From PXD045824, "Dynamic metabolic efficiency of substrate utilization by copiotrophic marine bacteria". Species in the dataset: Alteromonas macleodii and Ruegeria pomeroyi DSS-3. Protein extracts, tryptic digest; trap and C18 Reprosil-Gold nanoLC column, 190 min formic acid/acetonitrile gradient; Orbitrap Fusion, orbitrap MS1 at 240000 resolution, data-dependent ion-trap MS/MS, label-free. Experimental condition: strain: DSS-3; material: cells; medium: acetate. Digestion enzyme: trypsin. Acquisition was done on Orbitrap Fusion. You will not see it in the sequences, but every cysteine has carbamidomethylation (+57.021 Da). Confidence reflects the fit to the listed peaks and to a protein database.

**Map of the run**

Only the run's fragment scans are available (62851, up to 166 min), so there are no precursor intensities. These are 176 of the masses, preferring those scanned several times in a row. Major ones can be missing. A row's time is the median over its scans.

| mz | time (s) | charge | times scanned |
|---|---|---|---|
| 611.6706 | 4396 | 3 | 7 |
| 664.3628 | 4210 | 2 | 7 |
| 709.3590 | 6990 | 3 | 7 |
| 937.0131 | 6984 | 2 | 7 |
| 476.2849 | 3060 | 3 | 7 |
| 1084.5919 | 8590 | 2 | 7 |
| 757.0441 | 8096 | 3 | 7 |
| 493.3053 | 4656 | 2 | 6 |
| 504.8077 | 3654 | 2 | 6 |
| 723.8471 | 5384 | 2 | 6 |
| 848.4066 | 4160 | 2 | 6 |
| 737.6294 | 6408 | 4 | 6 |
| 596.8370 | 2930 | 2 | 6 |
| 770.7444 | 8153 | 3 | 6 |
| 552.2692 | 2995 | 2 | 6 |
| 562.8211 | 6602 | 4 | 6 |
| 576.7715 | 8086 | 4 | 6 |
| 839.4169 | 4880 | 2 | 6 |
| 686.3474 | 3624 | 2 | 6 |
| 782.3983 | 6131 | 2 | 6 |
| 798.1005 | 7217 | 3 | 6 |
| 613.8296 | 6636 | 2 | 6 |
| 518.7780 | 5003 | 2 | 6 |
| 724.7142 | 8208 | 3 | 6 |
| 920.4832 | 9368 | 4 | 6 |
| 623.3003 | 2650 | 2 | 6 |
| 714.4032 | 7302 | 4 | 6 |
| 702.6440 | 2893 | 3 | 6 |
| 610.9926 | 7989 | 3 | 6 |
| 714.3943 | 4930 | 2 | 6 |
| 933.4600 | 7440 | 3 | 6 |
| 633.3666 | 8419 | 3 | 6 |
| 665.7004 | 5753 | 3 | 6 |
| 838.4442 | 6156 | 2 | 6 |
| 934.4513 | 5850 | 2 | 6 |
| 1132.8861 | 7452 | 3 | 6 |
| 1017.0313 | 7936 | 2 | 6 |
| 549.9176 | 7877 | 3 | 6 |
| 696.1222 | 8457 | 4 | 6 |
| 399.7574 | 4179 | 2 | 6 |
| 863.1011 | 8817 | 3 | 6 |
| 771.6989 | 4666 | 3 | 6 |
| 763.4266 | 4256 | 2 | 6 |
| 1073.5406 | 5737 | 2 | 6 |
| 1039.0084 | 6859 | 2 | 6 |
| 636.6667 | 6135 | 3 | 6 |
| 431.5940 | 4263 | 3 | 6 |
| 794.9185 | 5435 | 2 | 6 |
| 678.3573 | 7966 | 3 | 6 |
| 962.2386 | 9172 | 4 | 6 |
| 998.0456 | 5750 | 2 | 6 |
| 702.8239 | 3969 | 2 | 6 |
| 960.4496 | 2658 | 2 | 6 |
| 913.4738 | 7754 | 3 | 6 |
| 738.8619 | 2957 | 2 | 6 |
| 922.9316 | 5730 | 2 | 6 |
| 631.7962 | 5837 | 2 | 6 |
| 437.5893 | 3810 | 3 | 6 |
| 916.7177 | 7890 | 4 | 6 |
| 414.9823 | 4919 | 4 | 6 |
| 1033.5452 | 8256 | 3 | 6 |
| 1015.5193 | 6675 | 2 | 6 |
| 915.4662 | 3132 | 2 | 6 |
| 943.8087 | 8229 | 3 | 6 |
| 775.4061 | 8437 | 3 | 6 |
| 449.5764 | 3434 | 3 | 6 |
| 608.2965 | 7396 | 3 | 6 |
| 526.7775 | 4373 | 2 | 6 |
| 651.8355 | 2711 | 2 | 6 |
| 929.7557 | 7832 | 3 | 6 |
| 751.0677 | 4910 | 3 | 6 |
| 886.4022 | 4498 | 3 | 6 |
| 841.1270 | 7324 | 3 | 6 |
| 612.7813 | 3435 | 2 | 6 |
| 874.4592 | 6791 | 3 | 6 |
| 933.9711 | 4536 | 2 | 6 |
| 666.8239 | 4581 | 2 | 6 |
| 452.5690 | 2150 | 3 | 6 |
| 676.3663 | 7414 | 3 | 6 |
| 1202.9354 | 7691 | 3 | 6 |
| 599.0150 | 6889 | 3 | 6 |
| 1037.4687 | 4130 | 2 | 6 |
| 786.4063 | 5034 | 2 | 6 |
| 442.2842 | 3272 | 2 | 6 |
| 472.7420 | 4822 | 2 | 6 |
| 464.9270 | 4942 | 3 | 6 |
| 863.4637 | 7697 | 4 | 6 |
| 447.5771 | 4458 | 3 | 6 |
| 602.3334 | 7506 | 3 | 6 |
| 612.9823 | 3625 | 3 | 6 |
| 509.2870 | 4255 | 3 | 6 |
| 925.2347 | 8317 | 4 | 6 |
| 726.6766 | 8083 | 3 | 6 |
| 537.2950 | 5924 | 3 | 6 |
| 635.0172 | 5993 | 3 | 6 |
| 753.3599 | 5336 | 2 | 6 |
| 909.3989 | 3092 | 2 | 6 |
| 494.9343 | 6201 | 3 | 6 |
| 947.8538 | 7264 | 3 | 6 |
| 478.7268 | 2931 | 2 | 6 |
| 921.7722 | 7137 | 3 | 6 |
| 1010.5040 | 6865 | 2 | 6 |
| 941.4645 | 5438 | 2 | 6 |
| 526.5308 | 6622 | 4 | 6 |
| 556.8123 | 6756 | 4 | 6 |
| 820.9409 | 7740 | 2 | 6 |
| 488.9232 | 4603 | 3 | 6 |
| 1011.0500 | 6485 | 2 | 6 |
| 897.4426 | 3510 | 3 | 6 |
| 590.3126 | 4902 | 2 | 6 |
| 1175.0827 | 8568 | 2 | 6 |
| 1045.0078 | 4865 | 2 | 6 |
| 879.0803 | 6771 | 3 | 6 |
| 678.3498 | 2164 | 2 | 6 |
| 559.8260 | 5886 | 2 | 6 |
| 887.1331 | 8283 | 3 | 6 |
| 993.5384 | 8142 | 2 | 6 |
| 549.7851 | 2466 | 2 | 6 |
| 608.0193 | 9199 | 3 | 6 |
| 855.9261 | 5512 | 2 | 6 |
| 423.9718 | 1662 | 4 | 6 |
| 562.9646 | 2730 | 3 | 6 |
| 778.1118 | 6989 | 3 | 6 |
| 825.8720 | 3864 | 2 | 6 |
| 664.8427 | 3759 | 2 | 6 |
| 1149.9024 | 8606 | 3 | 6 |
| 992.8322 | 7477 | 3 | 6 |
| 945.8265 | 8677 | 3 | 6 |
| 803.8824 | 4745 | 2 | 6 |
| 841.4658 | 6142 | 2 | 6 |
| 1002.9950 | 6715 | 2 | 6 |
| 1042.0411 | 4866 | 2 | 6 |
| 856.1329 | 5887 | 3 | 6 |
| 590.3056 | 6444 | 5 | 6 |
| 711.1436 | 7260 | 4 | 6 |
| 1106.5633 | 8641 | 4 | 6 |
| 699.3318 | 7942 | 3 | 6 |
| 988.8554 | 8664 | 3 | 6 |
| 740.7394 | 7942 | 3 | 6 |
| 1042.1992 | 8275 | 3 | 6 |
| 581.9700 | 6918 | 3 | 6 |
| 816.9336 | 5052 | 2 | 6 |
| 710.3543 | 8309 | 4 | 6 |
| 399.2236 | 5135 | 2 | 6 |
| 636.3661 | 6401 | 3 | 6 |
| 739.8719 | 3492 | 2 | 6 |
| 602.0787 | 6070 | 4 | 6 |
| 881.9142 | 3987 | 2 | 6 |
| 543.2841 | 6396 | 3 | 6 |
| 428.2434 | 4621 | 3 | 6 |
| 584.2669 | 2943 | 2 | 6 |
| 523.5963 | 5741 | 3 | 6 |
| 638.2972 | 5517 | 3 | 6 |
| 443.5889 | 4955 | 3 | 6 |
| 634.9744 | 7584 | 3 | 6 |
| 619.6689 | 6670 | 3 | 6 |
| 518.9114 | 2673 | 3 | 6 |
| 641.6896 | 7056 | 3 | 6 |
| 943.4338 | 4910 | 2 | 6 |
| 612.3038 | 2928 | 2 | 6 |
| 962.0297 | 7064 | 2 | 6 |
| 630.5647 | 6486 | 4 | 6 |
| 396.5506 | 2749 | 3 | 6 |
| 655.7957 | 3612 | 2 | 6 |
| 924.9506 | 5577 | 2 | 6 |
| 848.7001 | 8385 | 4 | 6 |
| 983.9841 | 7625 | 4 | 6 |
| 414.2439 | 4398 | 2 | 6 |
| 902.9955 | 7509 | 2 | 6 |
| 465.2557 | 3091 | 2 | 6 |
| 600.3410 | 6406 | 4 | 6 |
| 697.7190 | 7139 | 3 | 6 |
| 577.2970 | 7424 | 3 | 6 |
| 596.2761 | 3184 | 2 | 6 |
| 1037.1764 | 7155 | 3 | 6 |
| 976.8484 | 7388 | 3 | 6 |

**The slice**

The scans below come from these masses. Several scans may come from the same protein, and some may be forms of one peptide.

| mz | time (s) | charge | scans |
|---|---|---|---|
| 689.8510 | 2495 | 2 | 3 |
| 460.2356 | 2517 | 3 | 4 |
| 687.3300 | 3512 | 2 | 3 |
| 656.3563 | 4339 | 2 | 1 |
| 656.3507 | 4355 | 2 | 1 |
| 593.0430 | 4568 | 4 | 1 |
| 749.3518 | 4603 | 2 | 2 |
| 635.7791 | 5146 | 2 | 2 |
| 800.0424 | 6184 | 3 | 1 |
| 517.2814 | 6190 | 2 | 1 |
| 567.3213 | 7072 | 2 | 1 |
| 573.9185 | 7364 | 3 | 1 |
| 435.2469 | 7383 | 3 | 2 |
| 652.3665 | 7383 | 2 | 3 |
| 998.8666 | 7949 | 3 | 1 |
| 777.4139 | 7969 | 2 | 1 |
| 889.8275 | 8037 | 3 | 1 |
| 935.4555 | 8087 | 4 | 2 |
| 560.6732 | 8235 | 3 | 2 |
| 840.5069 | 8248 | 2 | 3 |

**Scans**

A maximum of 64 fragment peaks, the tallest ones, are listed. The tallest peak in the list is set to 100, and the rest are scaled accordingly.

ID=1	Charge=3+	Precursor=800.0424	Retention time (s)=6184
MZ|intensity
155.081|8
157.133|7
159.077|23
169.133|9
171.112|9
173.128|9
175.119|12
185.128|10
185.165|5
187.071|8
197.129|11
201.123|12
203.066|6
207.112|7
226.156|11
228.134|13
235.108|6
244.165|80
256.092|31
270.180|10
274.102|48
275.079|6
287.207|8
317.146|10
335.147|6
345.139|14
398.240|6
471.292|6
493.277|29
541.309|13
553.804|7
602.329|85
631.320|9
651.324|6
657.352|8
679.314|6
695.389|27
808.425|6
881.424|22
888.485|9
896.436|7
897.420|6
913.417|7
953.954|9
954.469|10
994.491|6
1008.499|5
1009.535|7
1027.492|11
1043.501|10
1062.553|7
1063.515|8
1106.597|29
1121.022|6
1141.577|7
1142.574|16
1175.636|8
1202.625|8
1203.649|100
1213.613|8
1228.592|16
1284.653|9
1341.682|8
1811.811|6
Ions assigned: 244.165: y2 | 471.292: y5 | 631.320: y6 | 881.424: y8 | 994.491: y9 | 1141.577: y10 | 1228.592: y11 | 1341.682: y12 | 896.436: y16++ | 953.954: y17++ | 1027.492: y18++ | 159.077: b2 | 274.102: b3 | 345.139: b4 | 226.156: y2-H2O | 256.092: b3-H2O | 317.146: a4 | 228.134: internal GGI | 275.079: internal CGG
Likeliest peptide: ASDAFDAQNHLSFISYCGGIPK
ID confidence: 99%
Likely also present: LGVQPPSQVPLFYR, charge 2, m/z 800.94; its peaks: 171.112: b2 | 175.119: y1 | 270.180: b3 | 398.240: b4 | 695.389: y5 | 1106.597: y9 | 1203.649: y10

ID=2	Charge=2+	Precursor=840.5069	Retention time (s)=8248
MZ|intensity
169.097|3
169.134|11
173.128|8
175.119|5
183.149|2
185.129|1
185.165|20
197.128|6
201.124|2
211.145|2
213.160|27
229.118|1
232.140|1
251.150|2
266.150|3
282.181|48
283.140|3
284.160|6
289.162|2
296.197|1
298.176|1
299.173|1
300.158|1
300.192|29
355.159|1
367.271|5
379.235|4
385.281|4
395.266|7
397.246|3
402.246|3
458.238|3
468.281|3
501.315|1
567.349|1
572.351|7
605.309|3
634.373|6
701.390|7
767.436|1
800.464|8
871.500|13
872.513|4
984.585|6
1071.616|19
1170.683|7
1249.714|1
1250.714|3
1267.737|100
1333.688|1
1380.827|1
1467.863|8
Ions assigned: 175.119: y1 | 289.162: y2 | 402.246: y3 | 501.315: y4 | 572.351: y5 | 701.390: y6 | 800.464: y7 | 871.500: y8 | 984.585: y9 | 1071.616: y10 | 1170.683: y11 | 1267.737: y12 | 634.373: y12++ | 1380.827: y13 | 1467.863: y14 | 213.160: b2 | 300.192: b3 | 1250.714: y12-NH3 | 282.181: b3-H2O | 395.266: b4-H2O | 185.165: a2 | 169.134: internal PV-CO | 173.128: internal SI-CO | 183.149: internal IP-CO | 185.129: internal LA | 197.128: internal PV | 201.124: internal SI | 211.145: internal IP | 229.118: internal VE | 266.150: internal PVS-H2O | 284.160: internal PVS | 298.176: internal SIP | 397.246: internal VSIP | 468.281: internal PVSLA | 567.349: internal PVSLAV
Likeliest peptide: LVSIPVSLAVEAVLNR
ID confidence: 99%

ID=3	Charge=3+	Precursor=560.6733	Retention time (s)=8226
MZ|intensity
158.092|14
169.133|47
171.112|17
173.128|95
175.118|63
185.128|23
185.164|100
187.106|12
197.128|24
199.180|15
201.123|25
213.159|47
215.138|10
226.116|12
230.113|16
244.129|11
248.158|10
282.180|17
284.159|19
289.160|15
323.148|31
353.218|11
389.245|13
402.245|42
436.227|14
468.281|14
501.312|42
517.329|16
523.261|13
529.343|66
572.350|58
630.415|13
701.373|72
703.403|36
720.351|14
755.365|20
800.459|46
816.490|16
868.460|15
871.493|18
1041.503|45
Same neutral mass as scan 2, at another charge and at about the same time. The peaks in common include scan 2's b2, y1, y2, y3, y4, y5, y7 and y8.
Ions assigned: 175.118: y1 | 289.160: y2 | 402.245: y3 | 501.312: y4 | 572.350: y5 | 800.459: y7 | 871.493: y8 | 213.159: b2 | 158.092: y1-NH3 | 282.180: b3-H2O | 185.164: a2 | 284.159: internal PVS | 468.281: internal PVSLA
Likeliest peptide: LVSIPVSLAVEAVLNR
ID confidence: 99%

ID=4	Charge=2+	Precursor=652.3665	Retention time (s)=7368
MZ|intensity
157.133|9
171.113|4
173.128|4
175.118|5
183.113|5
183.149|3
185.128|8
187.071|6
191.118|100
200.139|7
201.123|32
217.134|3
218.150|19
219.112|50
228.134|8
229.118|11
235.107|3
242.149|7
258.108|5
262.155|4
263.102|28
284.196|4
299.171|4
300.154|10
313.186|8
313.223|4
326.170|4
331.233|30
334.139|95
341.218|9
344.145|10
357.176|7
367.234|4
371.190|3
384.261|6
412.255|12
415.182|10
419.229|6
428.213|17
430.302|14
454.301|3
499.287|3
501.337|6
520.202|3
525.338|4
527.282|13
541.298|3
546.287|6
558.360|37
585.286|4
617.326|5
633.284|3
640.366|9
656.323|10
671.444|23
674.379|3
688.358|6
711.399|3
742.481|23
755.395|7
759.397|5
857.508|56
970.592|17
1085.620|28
Ions assigned: 218.150: y2 | 331.233: y3 | 430.302: y4 | 501.337: y5 | 558.360: y6 | 671.444: y7 | 742.481: y8 | 857.508: y9 | 970.592: y10 | 1085.620: y11 | 219.112: b2 | 334.139: b3 | 633.284: b6 | 200.139: y2-H2O | 201.123: y2-NH3 | 313.223: y3-H2O | 191.118: a2 | 157.133: internal AL-CO | 171.113: internal LG | 185.128: internal AL | 187.071: internal DA | 228.134: internal GAV | 229.118: internal DI | 235.107: internal FD-CO | 242.149: internal ALG | 263.102: internal FD | 284.196: internal AVL | 300.154: internal IDA | 313.186: internal ALGA | 341.218: internal LGAV | 344.145: internal DID | 357.176: internal DALG | 415.182: internal DIDA
Likeliest peptide: AFDIDALGAVLAK
ID confidence: 99%

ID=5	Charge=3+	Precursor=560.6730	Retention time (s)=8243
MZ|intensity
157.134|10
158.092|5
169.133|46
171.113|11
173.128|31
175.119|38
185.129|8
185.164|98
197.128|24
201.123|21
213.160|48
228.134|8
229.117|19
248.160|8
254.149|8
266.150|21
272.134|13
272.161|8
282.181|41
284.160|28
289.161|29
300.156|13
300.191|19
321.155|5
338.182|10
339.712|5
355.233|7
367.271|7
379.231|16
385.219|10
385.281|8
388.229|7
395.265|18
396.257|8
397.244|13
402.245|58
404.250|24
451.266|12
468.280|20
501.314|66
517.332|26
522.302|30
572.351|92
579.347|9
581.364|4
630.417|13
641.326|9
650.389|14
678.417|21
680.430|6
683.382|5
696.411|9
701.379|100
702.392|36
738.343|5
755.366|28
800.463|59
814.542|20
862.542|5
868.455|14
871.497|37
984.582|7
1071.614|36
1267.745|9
The same precursor as scan 3 and at about the same time. Shared peaks include that scan's b2, y1, y2, y3, y4, y5, y7 and y8.
Ions assigned: 175.119: y1 | 289.161: y2 | 402.245: y3 | 501.314: y4 | 572.351: y5 | 800.463: y7 | 871.497: y8 | 984.582: y9 | 1071.614: y10 | 1267.745: y12 | 213.160: b2 | 300.191: b3 | 158.092: y1-NH3 | 272.134: y2-NH3 | 385.219: y3-NH3 | 683.382: y6-H2O | 282.181: b3-H2O | 395.265: b4-H2O | 678.417: b7-H2O | 862.542: b9-H2O | 185.164: a2 | 157.134: internal LA-CO | 169.133: internal PV-CO | 171.113: internal AV | 173.128: internal SI-CO | 185.129: internal LA | 197.128: internal PV | 201.123: internal SI | 228.134: internal LN | 229.117: internal VE | 254.149: internal SLA-H2O | 266.150: internal PVS-H2O | 272.161: internal SLA | 284.160: internal PVS | 300.156: internal AVE | 397.244: internal VSIP | 468.280: internal PVSLA
Likeliest peptide: LVSIPVSLAVEAVLNR
ID confidence: 99%

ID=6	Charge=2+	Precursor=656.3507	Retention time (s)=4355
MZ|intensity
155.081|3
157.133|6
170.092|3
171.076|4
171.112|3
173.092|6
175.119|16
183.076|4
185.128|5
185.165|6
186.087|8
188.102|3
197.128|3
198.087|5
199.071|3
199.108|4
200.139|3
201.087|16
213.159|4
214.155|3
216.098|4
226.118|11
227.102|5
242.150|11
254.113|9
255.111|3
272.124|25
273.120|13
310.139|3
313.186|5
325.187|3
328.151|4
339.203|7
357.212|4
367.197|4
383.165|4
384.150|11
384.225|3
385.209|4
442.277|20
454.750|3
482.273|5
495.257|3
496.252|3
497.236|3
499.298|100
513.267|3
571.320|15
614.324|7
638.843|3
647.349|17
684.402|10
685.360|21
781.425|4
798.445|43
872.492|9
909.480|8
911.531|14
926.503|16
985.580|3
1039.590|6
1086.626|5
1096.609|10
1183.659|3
Ions assigned: 175.119: y1 | 442.277: y4 | 571.320: y5 | 684.402: y6 | 798.445: y7 | 911.531: y8 | 1039.590: y9 | 1096.609: y10 | 216.098: b2 | 273.120: b3 | 781.425: y7-NH3 | 198.087: b2-H2O | 199.071: b2-NH3 | 255.111: b3-H2O | 383.165: b4-H2O | 384.150: b4-NH3 | 496.252: b5-H2O | 497.236: b5-NH3 | 188.102: a2 | 647.349: precursor-H2O++
Likeliest peptide: QSGQLNIEGPIR
ID confidence: 99%

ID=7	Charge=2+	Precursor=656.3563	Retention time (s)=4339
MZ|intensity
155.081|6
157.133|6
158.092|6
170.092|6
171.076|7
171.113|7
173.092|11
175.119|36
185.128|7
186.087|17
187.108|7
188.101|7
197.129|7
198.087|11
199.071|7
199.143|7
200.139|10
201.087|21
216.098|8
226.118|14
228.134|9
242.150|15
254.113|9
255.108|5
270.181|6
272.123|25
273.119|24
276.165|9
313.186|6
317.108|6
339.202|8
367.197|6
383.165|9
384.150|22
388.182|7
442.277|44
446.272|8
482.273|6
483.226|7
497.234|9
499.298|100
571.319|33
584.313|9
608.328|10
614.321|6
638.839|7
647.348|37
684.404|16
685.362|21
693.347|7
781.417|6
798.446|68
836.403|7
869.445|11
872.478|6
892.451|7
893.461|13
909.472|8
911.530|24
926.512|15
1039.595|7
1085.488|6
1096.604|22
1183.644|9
Same precursor as scan 6 and at about the same time. The peaks in common include scan 6's y1, y4, y5, y6, y7, y8, y9 and y10.
Ions assigned: 175.119: y1 | 442.277: y4 | 571.319: y5 | 684.404: y6 | 798.446: y7 | 911.530: y8 | 1039.595: y9 | 1096.604: y10 | 1183.644: y11 | 216.098: b2 | 273.119: b3 | 158.092: y1-NH3 | 781.417: y7-NH3 | 198.087: b2-H2O | 199.071: b2-NH3 | 255.108: b3-H2O | 383.165: b4-H2O | 384.150: b4-NH3 | 497.234: b5-NH3 | 188.101: a2 | 647.348: precursor-H2O++ | 155.081: internal GP | 186.087: internal GQ | 200.139: internal LN-CO | 228.134: internal LN | 242.150: internal QL
Likeliest peptide: QSGQLNIEGPIR
ID confidence: 99%

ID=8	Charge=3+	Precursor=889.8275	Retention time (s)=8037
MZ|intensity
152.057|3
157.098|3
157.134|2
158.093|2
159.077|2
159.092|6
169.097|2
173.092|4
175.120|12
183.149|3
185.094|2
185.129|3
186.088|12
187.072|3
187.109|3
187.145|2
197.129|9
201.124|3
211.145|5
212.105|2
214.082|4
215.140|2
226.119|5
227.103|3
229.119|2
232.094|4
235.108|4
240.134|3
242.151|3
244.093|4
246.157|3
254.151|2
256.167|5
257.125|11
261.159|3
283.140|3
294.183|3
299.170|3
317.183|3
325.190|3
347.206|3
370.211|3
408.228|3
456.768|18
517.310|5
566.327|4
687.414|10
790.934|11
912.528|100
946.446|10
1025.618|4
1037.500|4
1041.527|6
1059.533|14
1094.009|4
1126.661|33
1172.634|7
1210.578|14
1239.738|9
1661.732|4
Ions assigned: 175.120: y1 | 246.157: y2 | 347.206: y3 | 517.310: y5 | 687.414: y7 | 912.528: y9 | 456.768: y9++ | 1025.618: y10 | 1126.661: y11 | 1239.738: y12 | 232.094: b3 | 946.446: b11 | 1059.533: b12 | 1172.634: b13 | 158.093: y1-NH3 | 214.082: b3-H2O | 1041.527: b12-H2O | 157.134: internal LA-CO | 159.077: internal GT | 173.092: internal TA | 183.149: internal LP-CO | 185.129: internal LA | 186.088: internal GQ | 187.145: internal IT-CO | 197.129: internal IT-H2O | 201.124: internal DL-CO | 211.145: internal LP | 215.140: internal IT | 226.119: internal PQ | 229.119: internal DL | 242.151: internal QI | 257.125: internal AGQ | 283.140: internal PQG | 299.170: internal GQI | 370.211: internal LAGQ | 566.327: internal PQGLGL
Likeliest peptide: SSGLGGTASDLLLAGQITLPQGLGLTAR
ID confidence: 90%

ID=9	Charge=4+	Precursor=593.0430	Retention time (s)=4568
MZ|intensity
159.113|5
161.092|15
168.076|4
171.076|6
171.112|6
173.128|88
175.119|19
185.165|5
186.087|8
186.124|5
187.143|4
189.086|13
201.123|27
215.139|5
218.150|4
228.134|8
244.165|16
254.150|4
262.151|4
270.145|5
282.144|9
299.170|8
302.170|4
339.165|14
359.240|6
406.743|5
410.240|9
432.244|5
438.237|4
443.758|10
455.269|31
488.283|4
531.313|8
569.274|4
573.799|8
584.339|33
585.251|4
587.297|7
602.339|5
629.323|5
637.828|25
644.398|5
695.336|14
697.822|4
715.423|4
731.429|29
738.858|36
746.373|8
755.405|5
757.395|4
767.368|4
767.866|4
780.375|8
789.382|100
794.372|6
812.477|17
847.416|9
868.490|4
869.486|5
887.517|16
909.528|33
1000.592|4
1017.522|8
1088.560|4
Ions assigned: 175.119: y1 | 602.339: y4 | 715.423: y5 | 812.477: y6 | 406.743: y6++ | 909.528: y7 | 455.269: y7++ | 189.086: b2 | 171.076: b2-H2O | 270.145: b3-H2O | 161.092: a2
Likeliest peptide: TSVTSCHVCENGKPPLWQIR
ID confidence: 90%
Likely also present: QGLGVSIVSTPK, charge 2, m/z 593.34; its peaks: 186.087: b2 | 244.165: y2 | 299.170: b3 | 432.244: y4 | 531.313: y5 | 644.398: y6 | 731.429: y7 | 887.517: y9

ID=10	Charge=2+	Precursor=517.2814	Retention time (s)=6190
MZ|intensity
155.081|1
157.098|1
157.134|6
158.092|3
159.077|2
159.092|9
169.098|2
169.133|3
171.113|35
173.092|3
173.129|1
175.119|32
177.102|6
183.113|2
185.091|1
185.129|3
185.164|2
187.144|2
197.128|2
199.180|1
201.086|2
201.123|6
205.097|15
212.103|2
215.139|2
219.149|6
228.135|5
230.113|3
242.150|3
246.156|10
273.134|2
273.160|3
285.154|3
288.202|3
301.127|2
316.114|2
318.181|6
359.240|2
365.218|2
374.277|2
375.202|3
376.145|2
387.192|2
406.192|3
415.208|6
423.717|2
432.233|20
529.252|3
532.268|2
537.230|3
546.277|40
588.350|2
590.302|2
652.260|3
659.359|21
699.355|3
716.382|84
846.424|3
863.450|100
Ions assigned: 175.119: y1 | 246.156: y2 | 432.233: y3 | 546.277: y4 | 659.359: y5 | 716.382: y6 | 863.450: y7 | 171.113: b2 | 318.181: b3 | 375.202: b4 | 158.092: y1-NH3 | 415.208: y3-NH3 | 529.252: y4-NH3 | 699.355: y6-NH3 | 846.424: y7-NH3 | 423.717: y7-NH3++ | 177.102: internal FG-CO | 205.097: internal FG | 228.135: internal LN | 273.134: internal NW-CO | 285.154: internal GLN | 301.127: internal NW | 159.092: Imm-W
Likeliest peptide: AVFGLNWAR
ID confidence: 99%

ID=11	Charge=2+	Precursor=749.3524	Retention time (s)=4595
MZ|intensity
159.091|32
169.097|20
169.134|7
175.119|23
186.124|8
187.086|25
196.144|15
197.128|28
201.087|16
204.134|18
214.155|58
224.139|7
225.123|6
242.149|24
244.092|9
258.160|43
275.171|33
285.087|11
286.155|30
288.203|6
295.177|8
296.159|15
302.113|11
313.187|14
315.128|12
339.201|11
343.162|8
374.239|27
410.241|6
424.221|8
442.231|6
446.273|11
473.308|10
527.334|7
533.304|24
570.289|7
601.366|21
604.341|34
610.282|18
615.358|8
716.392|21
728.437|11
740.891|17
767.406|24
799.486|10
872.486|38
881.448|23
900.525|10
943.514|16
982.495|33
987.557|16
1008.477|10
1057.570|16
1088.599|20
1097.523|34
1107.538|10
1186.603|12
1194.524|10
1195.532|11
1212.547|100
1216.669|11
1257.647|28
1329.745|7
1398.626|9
Ions assigned: 175.119: y1 | 288.203: y2 | 446.273: y4 | 533.304: y5 | 604.341: y6 | 767.406: y7 | 881.448: y8 | 982.495: y9 | 1097.523: y10 | 1212.547: y11 | 1398.626: y12 | 286.155: b2 | 1195.532: y11-NH3 | 258.160: a2 | 159.091: Imm-W
Likeliest peptide: VWDDTNYASGTLR
ID confidence: 99%
Likely also present: QIAENAGVDGAVVAGK, charge 2, m/z 749.90; its peaks: 204.134: y2 | 242.149: b2 | 275.171: y3 | 313.187: b3 | 374.239: y4 | 442.231: b4 | 473.308: y5 | 601.366: y7 | 716.392: y8 | 872.486: y10 | 943.514: y11 | 1057.570: y12 | 1186.603: y13 | 1257.647: y14

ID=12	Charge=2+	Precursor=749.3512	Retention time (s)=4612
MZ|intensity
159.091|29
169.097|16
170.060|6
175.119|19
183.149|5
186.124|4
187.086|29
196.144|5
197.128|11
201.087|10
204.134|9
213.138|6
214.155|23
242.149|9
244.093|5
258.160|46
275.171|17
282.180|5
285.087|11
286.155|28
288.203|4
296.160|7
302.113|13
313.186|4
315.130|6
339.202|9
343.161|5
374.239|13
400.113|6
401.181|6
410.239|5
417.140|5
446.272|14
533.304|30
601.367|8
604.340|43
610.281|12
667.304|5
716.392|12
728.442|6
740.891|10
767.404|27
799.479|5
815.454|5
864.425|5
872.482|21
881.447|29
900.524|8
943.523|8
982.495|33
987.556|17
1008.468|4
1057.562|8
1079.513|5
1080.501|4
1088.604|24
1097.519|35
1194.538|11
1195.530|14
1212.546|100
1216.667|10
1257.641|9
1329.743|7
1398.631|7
The same precursor as scan 11 and at about the same time. Shared peaks include scan 11's y5, y6, y7, y8, y9, y10, y11 and y12.
Ions assigned: 175.119: y1 | 288.203: y2 | 446.272: y4 | 533.304: y5 | 604.340: y6 | 767.404: y7 | 881.447: y8 | 982.495: y9 | 1097.519: y10 | 1212.546: y11 | 1398.631: y12 | 286.155: b2 | 401.181: b3 | 864.425: y8-NH3 | 1079.513: y10-H2O | 1080.501: y10-NH3 | 1194.538: y11-H2O | 1195.530: y11-NH3 | 258.160: a2 | 302.113: internal WD | 417.140: internal WDD | 159.091: Imm-W
Likeliest peptide: VWDDTNYASGTLR
ID confidence: 99%
Likely also present: QIAENAGVDGAVVAGK, charge 2, m/z 749.90; its peaks: 204.134: y2 | 242.149: b2 | 275.171: y3 | 313.186: b3 | 374.239: y4 | 601.367: y7 | 716.392: y8 | 872.482: y10 | 943.523: y11 | 1057.562: y12 | 1257.641: y14

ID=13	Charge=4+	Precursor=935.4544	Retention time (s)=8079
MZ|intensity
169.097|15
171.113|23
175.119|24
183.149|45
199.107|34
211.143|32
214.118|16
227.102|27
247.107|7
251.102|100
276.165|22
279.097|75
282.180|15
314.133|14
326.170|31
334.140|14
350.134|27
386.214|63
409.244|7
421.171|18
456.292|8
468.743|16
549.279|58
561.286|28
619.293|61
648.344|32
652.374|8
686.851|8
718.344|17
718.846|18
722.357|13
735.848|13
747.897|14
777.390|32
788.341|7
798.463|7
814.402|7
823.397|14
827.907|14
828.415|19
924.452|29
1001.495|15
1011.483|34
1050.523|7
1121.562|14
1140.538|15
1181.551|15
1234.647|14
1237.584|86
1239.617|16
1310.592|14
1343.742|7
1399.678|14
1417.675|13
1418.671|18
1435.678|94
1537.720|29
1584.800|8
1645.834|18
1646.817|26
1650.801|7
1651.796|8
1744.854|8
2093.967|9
Ions assigned: 175.119: y1 | 386.214: y3 | 549.279: y4 | 648.344: y5 | 777.390: y6 | 924.452: y7 | 1011.483: y8 | 1140.538: y9 | 1237.584: y10 | 619.293: y10++ | 1435.678: y12 | 718.344: y12++ | 1645.834: y14 | 279.097: b2 | 350.134: b3 | 1001.495: b9 | 1399.678: b12 | 735.848: b13++ | 1417.675: y12-H2O | 1418.671: y12-NH3 | 814.402: y14-H2O++ | 251.102: a2 | 169.097: internal AP | 171.113: internal VA | 183.149: internal PL-CO | 199.107: internal PT | 211.143: internal PL | 227.102: internal PE | 282.180: internal APL | 314.133: internal PES | 326.170: internal PLD | 409.244: internal PLPT | 652.374: internal PLDVAR | 718.846: y12++ 13C
Likeliest peptide: DYAPLDVARPWDAISSYTAPLPTPESFEVYPNR picked at isotope +1
ID confidence: 25%

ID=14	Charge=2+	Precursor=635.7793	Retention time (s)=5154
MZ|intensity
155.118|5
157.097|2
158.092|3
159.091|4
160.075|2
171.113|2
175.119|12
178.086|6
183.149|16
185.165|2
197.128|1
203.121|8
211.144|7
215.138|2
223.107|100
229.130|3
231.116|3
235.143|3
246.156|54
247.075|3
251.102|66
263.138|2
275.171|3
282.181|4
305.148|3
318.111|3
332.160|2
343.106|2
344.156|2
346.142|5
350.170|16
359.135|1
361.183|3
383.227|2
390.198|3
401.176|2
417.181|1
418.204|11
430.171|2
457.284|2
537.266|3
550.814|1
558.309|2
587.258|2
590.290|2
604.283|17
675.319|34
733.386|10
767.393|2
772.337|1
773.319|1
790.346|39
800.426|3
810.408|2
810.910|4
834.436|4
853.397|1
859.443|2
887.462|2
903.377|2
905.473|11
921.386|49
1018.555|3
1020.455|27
Ions assigned: 175.119: y1 | 246.156: y2 | 361.183: y3 | 418.204: y4 | 604.283: y5 | 675.319: y6 | 790.346: y7 | 921.386: y8 | 1020.455: y9 | 251.102: b2 | 350.170: b3 | 158.092: y1-NH3 | 229.130: y2-NH3 | 344.156: y3-NH3 | 401.176: y4-NH3 | 587.258: y5-NH3 | 772.337: y7-H2O | 773.319: y7-NH3 | 903.377: y8-H2O | 332.160: b3-H2O | 223.107: a2 | 203.121: internal VM-CO | 231.116: internal VM | 235.143: internal YV-CO | 247.075: internal MD | 263.138: internal YV | 318.111: internal MDA | 346.142: internal VMD | 359.135: internal WGD | 417.181: internal VMDA | 430.171: internal DAWG | 159.091: Imm-W
Likeliest peptide: SYVMDAWGDAR
ID confidence: 99%
Likely also present: GVPIATPVFDGAK, charge 2, m/z 636.35; its peaks: 157.097: b2 | 275.171: y3 | 390.198: y4 | 537.266: y5 | 733.386: y7 | 834.436: y8 | 905.473: y9 | 1018.555: y10

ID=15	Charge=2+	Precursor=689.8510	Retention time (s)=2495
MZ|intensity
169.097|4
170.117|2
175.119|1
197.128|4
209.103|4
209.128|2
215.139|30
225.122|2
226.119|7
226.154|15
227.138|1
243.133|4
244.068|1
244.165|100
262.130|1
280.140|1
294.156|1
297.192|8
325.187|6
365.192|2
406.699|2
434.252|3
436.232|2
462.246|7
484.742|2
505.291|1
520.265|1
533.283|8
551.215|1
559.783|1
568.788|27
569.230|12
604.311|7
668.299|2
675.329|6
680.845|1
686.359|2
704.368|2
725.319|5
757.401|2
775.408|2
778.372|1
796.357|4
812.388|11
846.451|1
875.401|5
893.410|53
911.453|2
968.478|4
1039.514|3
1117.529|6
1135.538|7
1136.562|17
Ions assigned: 244.165: y2 | 675.329: y7 | 812.388: y8 | 406.699: y8++ | 911.453: y9 | 968.478: y10 | 484.742: y10++ | 1039.514: y11 | 520.265: y11++ | 1136.562: y12 | 568.788: y12++ | 243.133: b2 | 704.368: b7 | 775.408: b8 | 846.451: b9 | 1135.538: b12 | 226.154: y2-H2O | 227.138: y2-NH3 | 559.783: y12-H2O++ | 225.122: b2-H2O | 686.359: b7-H2O | 757.401: b8-H2O | 1117.529: b12-H2O | 215.139: a2 | 680.845: precursor-H2O++ | 169.097: internal PA | 209.103: internal HA | 226.119: internal PAG | 280.140: internal HAA | 294.156: internal GVH | 325.187: internal PAGV | 365.192: internal AGVH | 462.246: internal PAGVH | 533.283: internal PAGVHA
Likeliest peptide: EIPAGVHAASSDPK
ID confidence: 99%

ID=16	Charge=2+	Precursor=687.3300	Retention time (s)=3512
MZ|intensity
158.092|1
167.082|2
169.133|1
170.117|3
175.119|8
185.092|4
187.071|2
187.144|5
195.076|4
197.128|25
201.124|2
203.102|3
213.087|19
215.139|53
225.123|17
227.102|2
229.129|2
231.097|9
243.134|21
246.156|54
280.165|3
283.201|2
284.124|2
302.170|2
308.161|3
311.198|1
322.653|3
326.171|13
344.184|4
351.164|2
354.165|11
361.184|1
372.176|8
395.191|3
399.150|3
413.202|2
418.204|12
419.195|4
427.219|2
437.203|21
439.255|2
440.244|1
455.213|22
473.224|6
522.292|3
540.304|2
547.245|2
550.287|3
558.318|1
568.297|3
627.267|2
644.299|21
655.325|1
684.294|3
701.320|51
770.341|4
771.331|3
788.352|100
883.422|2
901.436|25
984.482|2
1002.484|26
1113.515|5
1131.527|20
Ions assigned: 175.119: y1 | 246.156: y2 | 361.184: y3 | 418.204: y4 | 547.245: y5 | 644.299: y6 | 322.653: y6++ | 701.320: y7 | 351.164: y7++ | 788.352: y8 | 901.436: y9 | 1002.484: y10 | 1131.527: y11 | 243.134: b2 | 372.176: b3 | 473.224: b4 | 158.092: y1-NH3 | 229.129: y2-NH3 | 627.267: y6-NH3 | 684.294: y7-NH3 | 770.341: y8-H2O | 771.331: y8-NH3 | 883.422: y9-H2O | 984.482: y10-H2O | 1113.515: y11-H2O | 225.123: b2-H2O | 354.165: b3-H2O | 455.213: b4-H2O | 568.297: b5-H2O | 655.325: b6-H2O | 215.139: a2 | 344.184: a3 | 187.071: internal EG | 201.124: internal LS | 203.102: internal ET-CO | 213.087: internal ET-H2O | 227.102: internal PE | 231.097: internal ET | 284.124: internal GPE | 302.170: internal TLS | 399.150: internal PEGD
Likeliest peptide: EIETLSGPEGDAR
ID confidence: 99%

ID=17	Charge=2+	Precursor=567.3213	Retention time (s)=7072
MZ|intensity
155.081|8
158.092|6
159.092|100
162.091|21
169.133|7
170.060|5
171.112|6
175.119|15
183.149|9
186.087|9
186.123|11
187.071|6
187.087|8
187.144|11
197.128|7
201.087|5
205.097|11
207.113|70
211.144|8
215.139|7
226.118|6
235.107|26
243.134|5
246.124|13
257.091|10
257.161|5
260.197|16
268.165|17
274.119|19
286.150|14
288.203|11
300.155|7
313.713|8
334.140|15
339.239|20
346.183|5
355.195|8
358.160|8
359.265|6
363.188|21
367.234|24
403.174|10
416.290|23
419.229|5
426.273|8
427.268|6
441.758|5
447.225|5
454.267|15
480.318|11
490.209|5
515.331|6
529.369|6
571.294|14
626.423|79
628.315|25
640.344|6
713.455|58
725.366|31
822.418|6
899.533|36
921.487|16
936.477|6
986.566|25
Ions assigned: 260.197: y2 | 359.265: y3 | 416.290: y4 | 529.369: y5 | 626.423: y6 | 313.713: y6++ | 713.455: y7 | 899.533: y8 | 986.566: y9 | 235.107: b2 | 441.758: y8-NH3++ | 403.174: b3-H2O | 490.209: b4-H2O | 207.113: a2 | 171.112: internal LG | 183.149: internal PL-CO | 211.144: internal PL | 246.124: internal SW-CO | 268.165: internal PLG | 274.119: internal SW | 355.195: internal SPLG | 367.234: internal PLGV | 480.318: internal PLGVL | 159.092: Imm-W
Likeliest peptide: FSWSPLGVLK
ID confidence: 99%

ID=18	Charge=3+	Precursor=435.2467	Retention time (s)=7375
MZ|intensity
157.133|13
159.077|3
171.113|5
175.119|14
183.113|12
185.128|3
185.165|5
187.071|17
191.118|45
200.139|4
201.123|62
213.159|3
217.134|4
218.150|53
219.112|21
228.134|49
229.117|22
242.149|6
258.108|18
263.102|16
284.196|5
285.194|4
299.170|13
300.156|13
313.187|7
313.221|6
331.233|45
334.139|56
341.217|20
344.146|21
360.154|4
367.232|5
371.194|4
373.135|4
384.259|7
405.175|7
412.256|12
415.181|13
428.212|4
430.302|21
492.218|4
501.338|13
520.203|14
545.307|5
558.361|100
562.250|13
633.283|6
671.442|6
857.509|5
The same neutral mass as scan 4, at another charge and at about the same time. The peaks in common include that scan's b6, y2, y3, y4, y5, y6, y7 and y9.
Ions assigned: 218.150: y2 | 331.233: y3 | 430.302: y4 | 501.338: y5 | 558.361: y6 | 671.442: y7 | 857.509: y9 | 219.112: b2 | 334.139: b3 | 562.250: b5 | 633.283: b6 | 200.139: y2-H2O | 201.123: y2-NH3 | 313.221: y3-H2O | 191.118: a2 | 157.133: internal AL-CO | 159.077: internal DA-CO | 171.113: internal LG | 185.128: internal AL | 185.165: internal VL-CO | 187.071: internal DA | 213.159: internal VL | 228.134: internal GAV | 229.117: internal DI | 242.149: internal ALG | 263.102: internal FD | 284.196: internal AVL | 300.156: internal IDA | 313.187: internal ALGA | 341.217: internal LGAV | 344.146: internal DID | 415.181: internal DIDA
Likeliest peptide: AFDIDALGAVLAK
ID confidence: 99%

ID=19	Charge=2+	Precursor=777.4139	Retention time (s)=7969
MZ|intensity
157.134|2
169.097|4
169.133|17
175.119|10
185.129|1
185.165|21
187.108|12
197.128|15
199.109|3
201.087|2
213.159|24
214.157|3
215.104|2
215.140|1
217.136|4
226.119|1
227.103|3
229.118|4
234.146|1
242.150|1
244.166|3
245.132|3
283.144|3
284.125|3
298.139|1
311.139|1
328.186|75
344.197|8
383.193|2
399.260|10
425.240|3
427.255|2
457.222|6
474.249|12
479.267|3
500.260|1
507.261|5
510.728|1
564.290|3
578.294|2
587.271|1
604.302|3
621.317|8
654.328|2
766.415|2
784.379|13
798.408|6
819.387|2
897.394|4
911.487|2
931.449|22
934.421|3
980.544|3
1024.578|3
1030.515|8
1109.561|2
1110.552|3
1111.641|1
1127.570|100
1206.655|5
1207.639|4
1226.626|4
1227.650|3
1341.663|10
Ions assigned: 175.119: y1 | 474.249: y4 | 621.317: y5 | 784.379: y6 | 931.449: y7 | 1030.515: y8 | 1127.570: y9 | 564.290: y9++ | 1226.626: y10 | 1341.663: y11 | 213.159: b2 | 328.186: b3 | 427.255: b4 | 457.222: y4-NH3 | 1110.552: y9-NH3 | 185.165: a2 | 399.260: a4 | 169.097: internal PA | 169.133: internal VP-CO | 187.108: internal DV-CO | 197.128: internal VP | 215.104: internal DV | 229.118: internal LD | 283.144: internal FY-CO | 311.139: internal FY | 344.197: internal PVF | 425.240: internal LDVP | 507.261: internal PVFY | 654.328: internal PVFYF
Likeliest peptide: VLDVPVFYFPAMR
ID confidence: 99%

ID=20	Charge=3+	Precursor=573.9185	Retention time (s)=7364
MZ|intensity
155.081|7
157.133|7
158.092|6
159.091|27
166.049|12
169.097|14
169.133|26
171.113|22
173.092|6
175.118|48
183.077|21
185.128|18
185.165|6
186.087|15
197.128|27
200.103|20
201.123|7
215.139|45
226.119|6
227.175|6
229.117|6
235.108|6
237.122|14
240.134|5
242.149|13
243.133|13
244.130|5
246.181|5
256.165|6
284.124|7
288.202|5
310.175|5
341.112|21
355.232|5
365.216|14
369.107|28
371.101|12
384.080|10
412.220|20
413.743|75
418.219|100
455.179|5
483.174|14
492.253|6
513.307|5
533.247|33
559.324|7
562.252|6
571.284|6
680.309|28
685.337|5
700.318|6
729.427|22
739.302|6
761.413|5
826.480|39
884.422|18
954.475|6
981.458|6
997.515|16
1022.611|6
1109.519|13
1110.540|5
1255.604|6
Ions assigned: none
Likeliest peptide: unidentified

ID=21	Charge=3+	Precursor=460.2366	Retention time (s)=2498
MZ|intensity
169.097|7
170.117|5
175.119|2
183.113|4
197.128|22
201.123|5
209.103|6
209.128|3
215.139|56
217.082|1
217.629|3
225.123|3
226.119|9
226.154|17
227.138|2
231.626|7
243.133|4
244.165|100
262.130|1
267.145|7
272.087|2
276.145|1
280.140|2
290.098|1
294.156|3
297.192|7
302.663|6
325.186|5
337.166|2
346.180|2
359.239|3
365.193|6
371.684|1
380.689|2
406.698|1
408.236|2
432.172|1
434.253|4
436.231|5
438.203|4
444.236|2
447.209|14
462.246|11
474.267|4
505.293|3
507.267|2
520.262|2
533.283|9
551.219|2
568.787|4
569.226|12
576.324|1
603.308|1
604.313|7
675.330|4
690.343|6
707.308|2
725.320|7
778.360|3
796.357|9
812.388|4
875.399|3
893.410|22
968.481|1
The same neutral mass as scan 15, at another charge and at about the same time. The peaks in common include that scan's b2, y2, y7, y8, y8++, y10, y11++ and y12++.
Ions assigned: 244.165: y2 | 675.330: y7 | 812.388: y8 | 406.698: y8++ | 968.481: y10 | 520.262: y11++ | 568.787: y12++ | 243.133: b2 | 226.154: y2-H2O | 227.138: y2-NH3 | 225.123: b2-H2O | 215.139: a2 | 226.119: internal PAG | 272.087: internal SSD-H2O | 280.140: internal HAA | 290.098: internal SSD | 294.156: internal GVH | 325.186: internal PAGV | 365.193: internal AGVH | 462.246: internal PAGVH | 533.283: internal PAGVHA
Likeliest peptide: EIPAGVHAASSDPK
ID confidence: 90%

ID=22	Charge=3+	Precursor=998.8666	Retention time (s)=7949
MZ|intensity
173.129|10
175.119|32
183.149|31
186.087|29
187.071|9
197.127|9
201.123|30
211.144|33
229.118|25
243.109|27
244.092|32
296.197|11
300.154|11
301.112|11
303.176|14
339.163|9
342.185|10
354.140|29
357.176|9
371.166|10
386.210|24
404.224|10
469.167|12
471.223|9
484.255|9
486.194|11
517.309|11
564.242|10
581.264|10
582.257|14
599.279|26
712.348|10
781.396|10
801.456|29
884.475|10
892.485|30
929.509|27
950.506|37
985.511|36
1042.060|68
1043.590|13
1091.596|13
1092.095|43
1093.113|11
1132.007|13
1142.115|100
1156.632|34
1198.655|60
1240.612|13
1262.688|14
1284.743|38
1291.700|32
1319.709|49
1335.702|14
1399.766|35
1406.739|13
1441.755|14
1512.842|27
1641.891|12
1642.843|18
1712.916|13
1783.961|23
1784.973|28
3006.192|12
Ions assigned: 175.119: y1 | 303.176: y3 | 404.224: y4 | 517.309: y5 | 801.456: y8 | 929.509: y9 | 1156.632: y11 | 1284.743: y12 | 1399.766: y13 | 1512.842: y14 | 1641.891: y15 | 1712.916: y16 | 1783.961: y17 | 892.485: y17++ | 985.511: y19++ | 1042.060: y20++ | 1091.596: y21++ | 1142.115: y22++ | 1198.655: y23++ | 1262.688: y24++ | 1319.709: y26++ | 229.118: b2 | 357.176: b3 | 471.223: b5 | 599.279: b6 | 386.210: y4-H2O | 339.163: b3-H2O | 581.264: b6-H2O | 582.257: b6-NH3 | 1335.702: b14-H2O | 201.123: a2 | 186.087: internal QG | 187.071: internal AD | 243.109: internal QN | 244.092: internal DQ | 300.154: internal LAD | 301.112: internal DQG | 371.166: internal QGGQ | 1784.973: y17 13C
Likeliest peptide: IDQGGQITVLADAAELDKNLQNGLLTGAR
ID confidence: 99%

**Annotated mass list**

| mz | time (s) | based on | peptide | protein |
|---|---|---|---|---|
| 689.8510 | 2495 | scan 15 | EIPAGVHAASSDPK | Saccharopine dehydrogenase, putative (Q5LNA3) |
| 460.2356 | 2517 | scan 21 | EIPAGVHAASSDPK | Saccharopine dehydrogenase, putative (Q5LNA3) |
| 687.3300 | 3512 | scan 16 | EIETLSGPEGDAR | Saccharopine dehydrogenase, putative (Q5LNA3) |
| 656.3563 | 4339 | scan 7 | QSGQLNIEGPIR | lptD |
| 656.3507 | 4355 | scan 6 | QSGQLNIEGPIR | lptD |
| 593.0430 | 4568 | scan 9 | TSVTSCHVCENGKPPLWQIR | lptD |
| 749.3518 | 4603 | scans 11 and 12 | VWDDTNYASGTLR | lptD |
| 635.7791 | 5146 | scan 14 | SYVMDAWGDAR | Saccharopine dehydrogenase, putative (Q5LNA3) |
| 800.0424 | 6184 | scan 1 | ASDAFDAQNHLSFISYCGGIPK | Saccharopine dehydrogenase, putative (Q5LNA3) |
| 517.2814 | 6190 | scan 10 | AVFGLNWAR | lptD |
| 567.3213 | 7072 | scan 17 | FSWSPLGVLK | Saccharopine dehydrogenase, putative (Q5LNA3) |
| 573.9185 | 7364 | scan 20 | unassigned | - |
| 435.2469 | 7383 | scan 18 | AFDIDALGAVLAK | Saccharopine dehydrogenase, putative (Q5LNA3) |
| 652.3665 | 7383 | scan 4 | AFDIDALGAVLAK | Saccharopine dehydrogenase, putative (Q5LNA3) |
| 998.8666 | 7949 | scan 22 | IDQGGQITVLADAAELDKNLQNGLLTGAR | lptD |
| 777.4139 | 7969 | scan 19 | VLDVPVFYFPAMR | lptD |
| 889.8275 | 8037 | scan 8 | SSGLGGTASDLLLAGQITLPQGLGLTAR | lptD |
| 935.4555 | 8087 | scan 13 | DYAPLDVARPWDAISSYTAPLPTPESFEVYPNR picked at isotope +1 (only a guess) | Saccharopine dehydrogenase, putative (Q5LNA3), if the peptide is right |
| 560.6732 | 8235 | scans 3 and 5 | LVSIPVSLAVEAVLNR | Saccharopine dehydrogenase, putative (Q5LNA3) |
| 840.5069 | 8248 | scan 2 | LVSIPVSLAVEAVLNR | Saccharopine dehydrogenase, putative (Q5LNA3) |

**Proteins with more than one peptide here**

- Scans 1, 2, 3, 4, 5, 14, 15, 16, 17, 18 and 21: 7 peptides of Saccharopine dehydrogenase, putative (SPO3309, Q5LNA3). These scans cover residues 49-61, 136-157, 166-175, 258-270, 311-321 and 328-357 of its 380 residues. Scan 13 may belong here too.
- Scans 6, 7, 8, 9, 10, 11, 12, 19 and 22: 7 peptides of LPS-assembly protein LptD (lptD, Q5LQN3). These scans cover residues 79-119, 146-165, 187-199, 436-448, 521-529 and 556-583 of its 718 residues.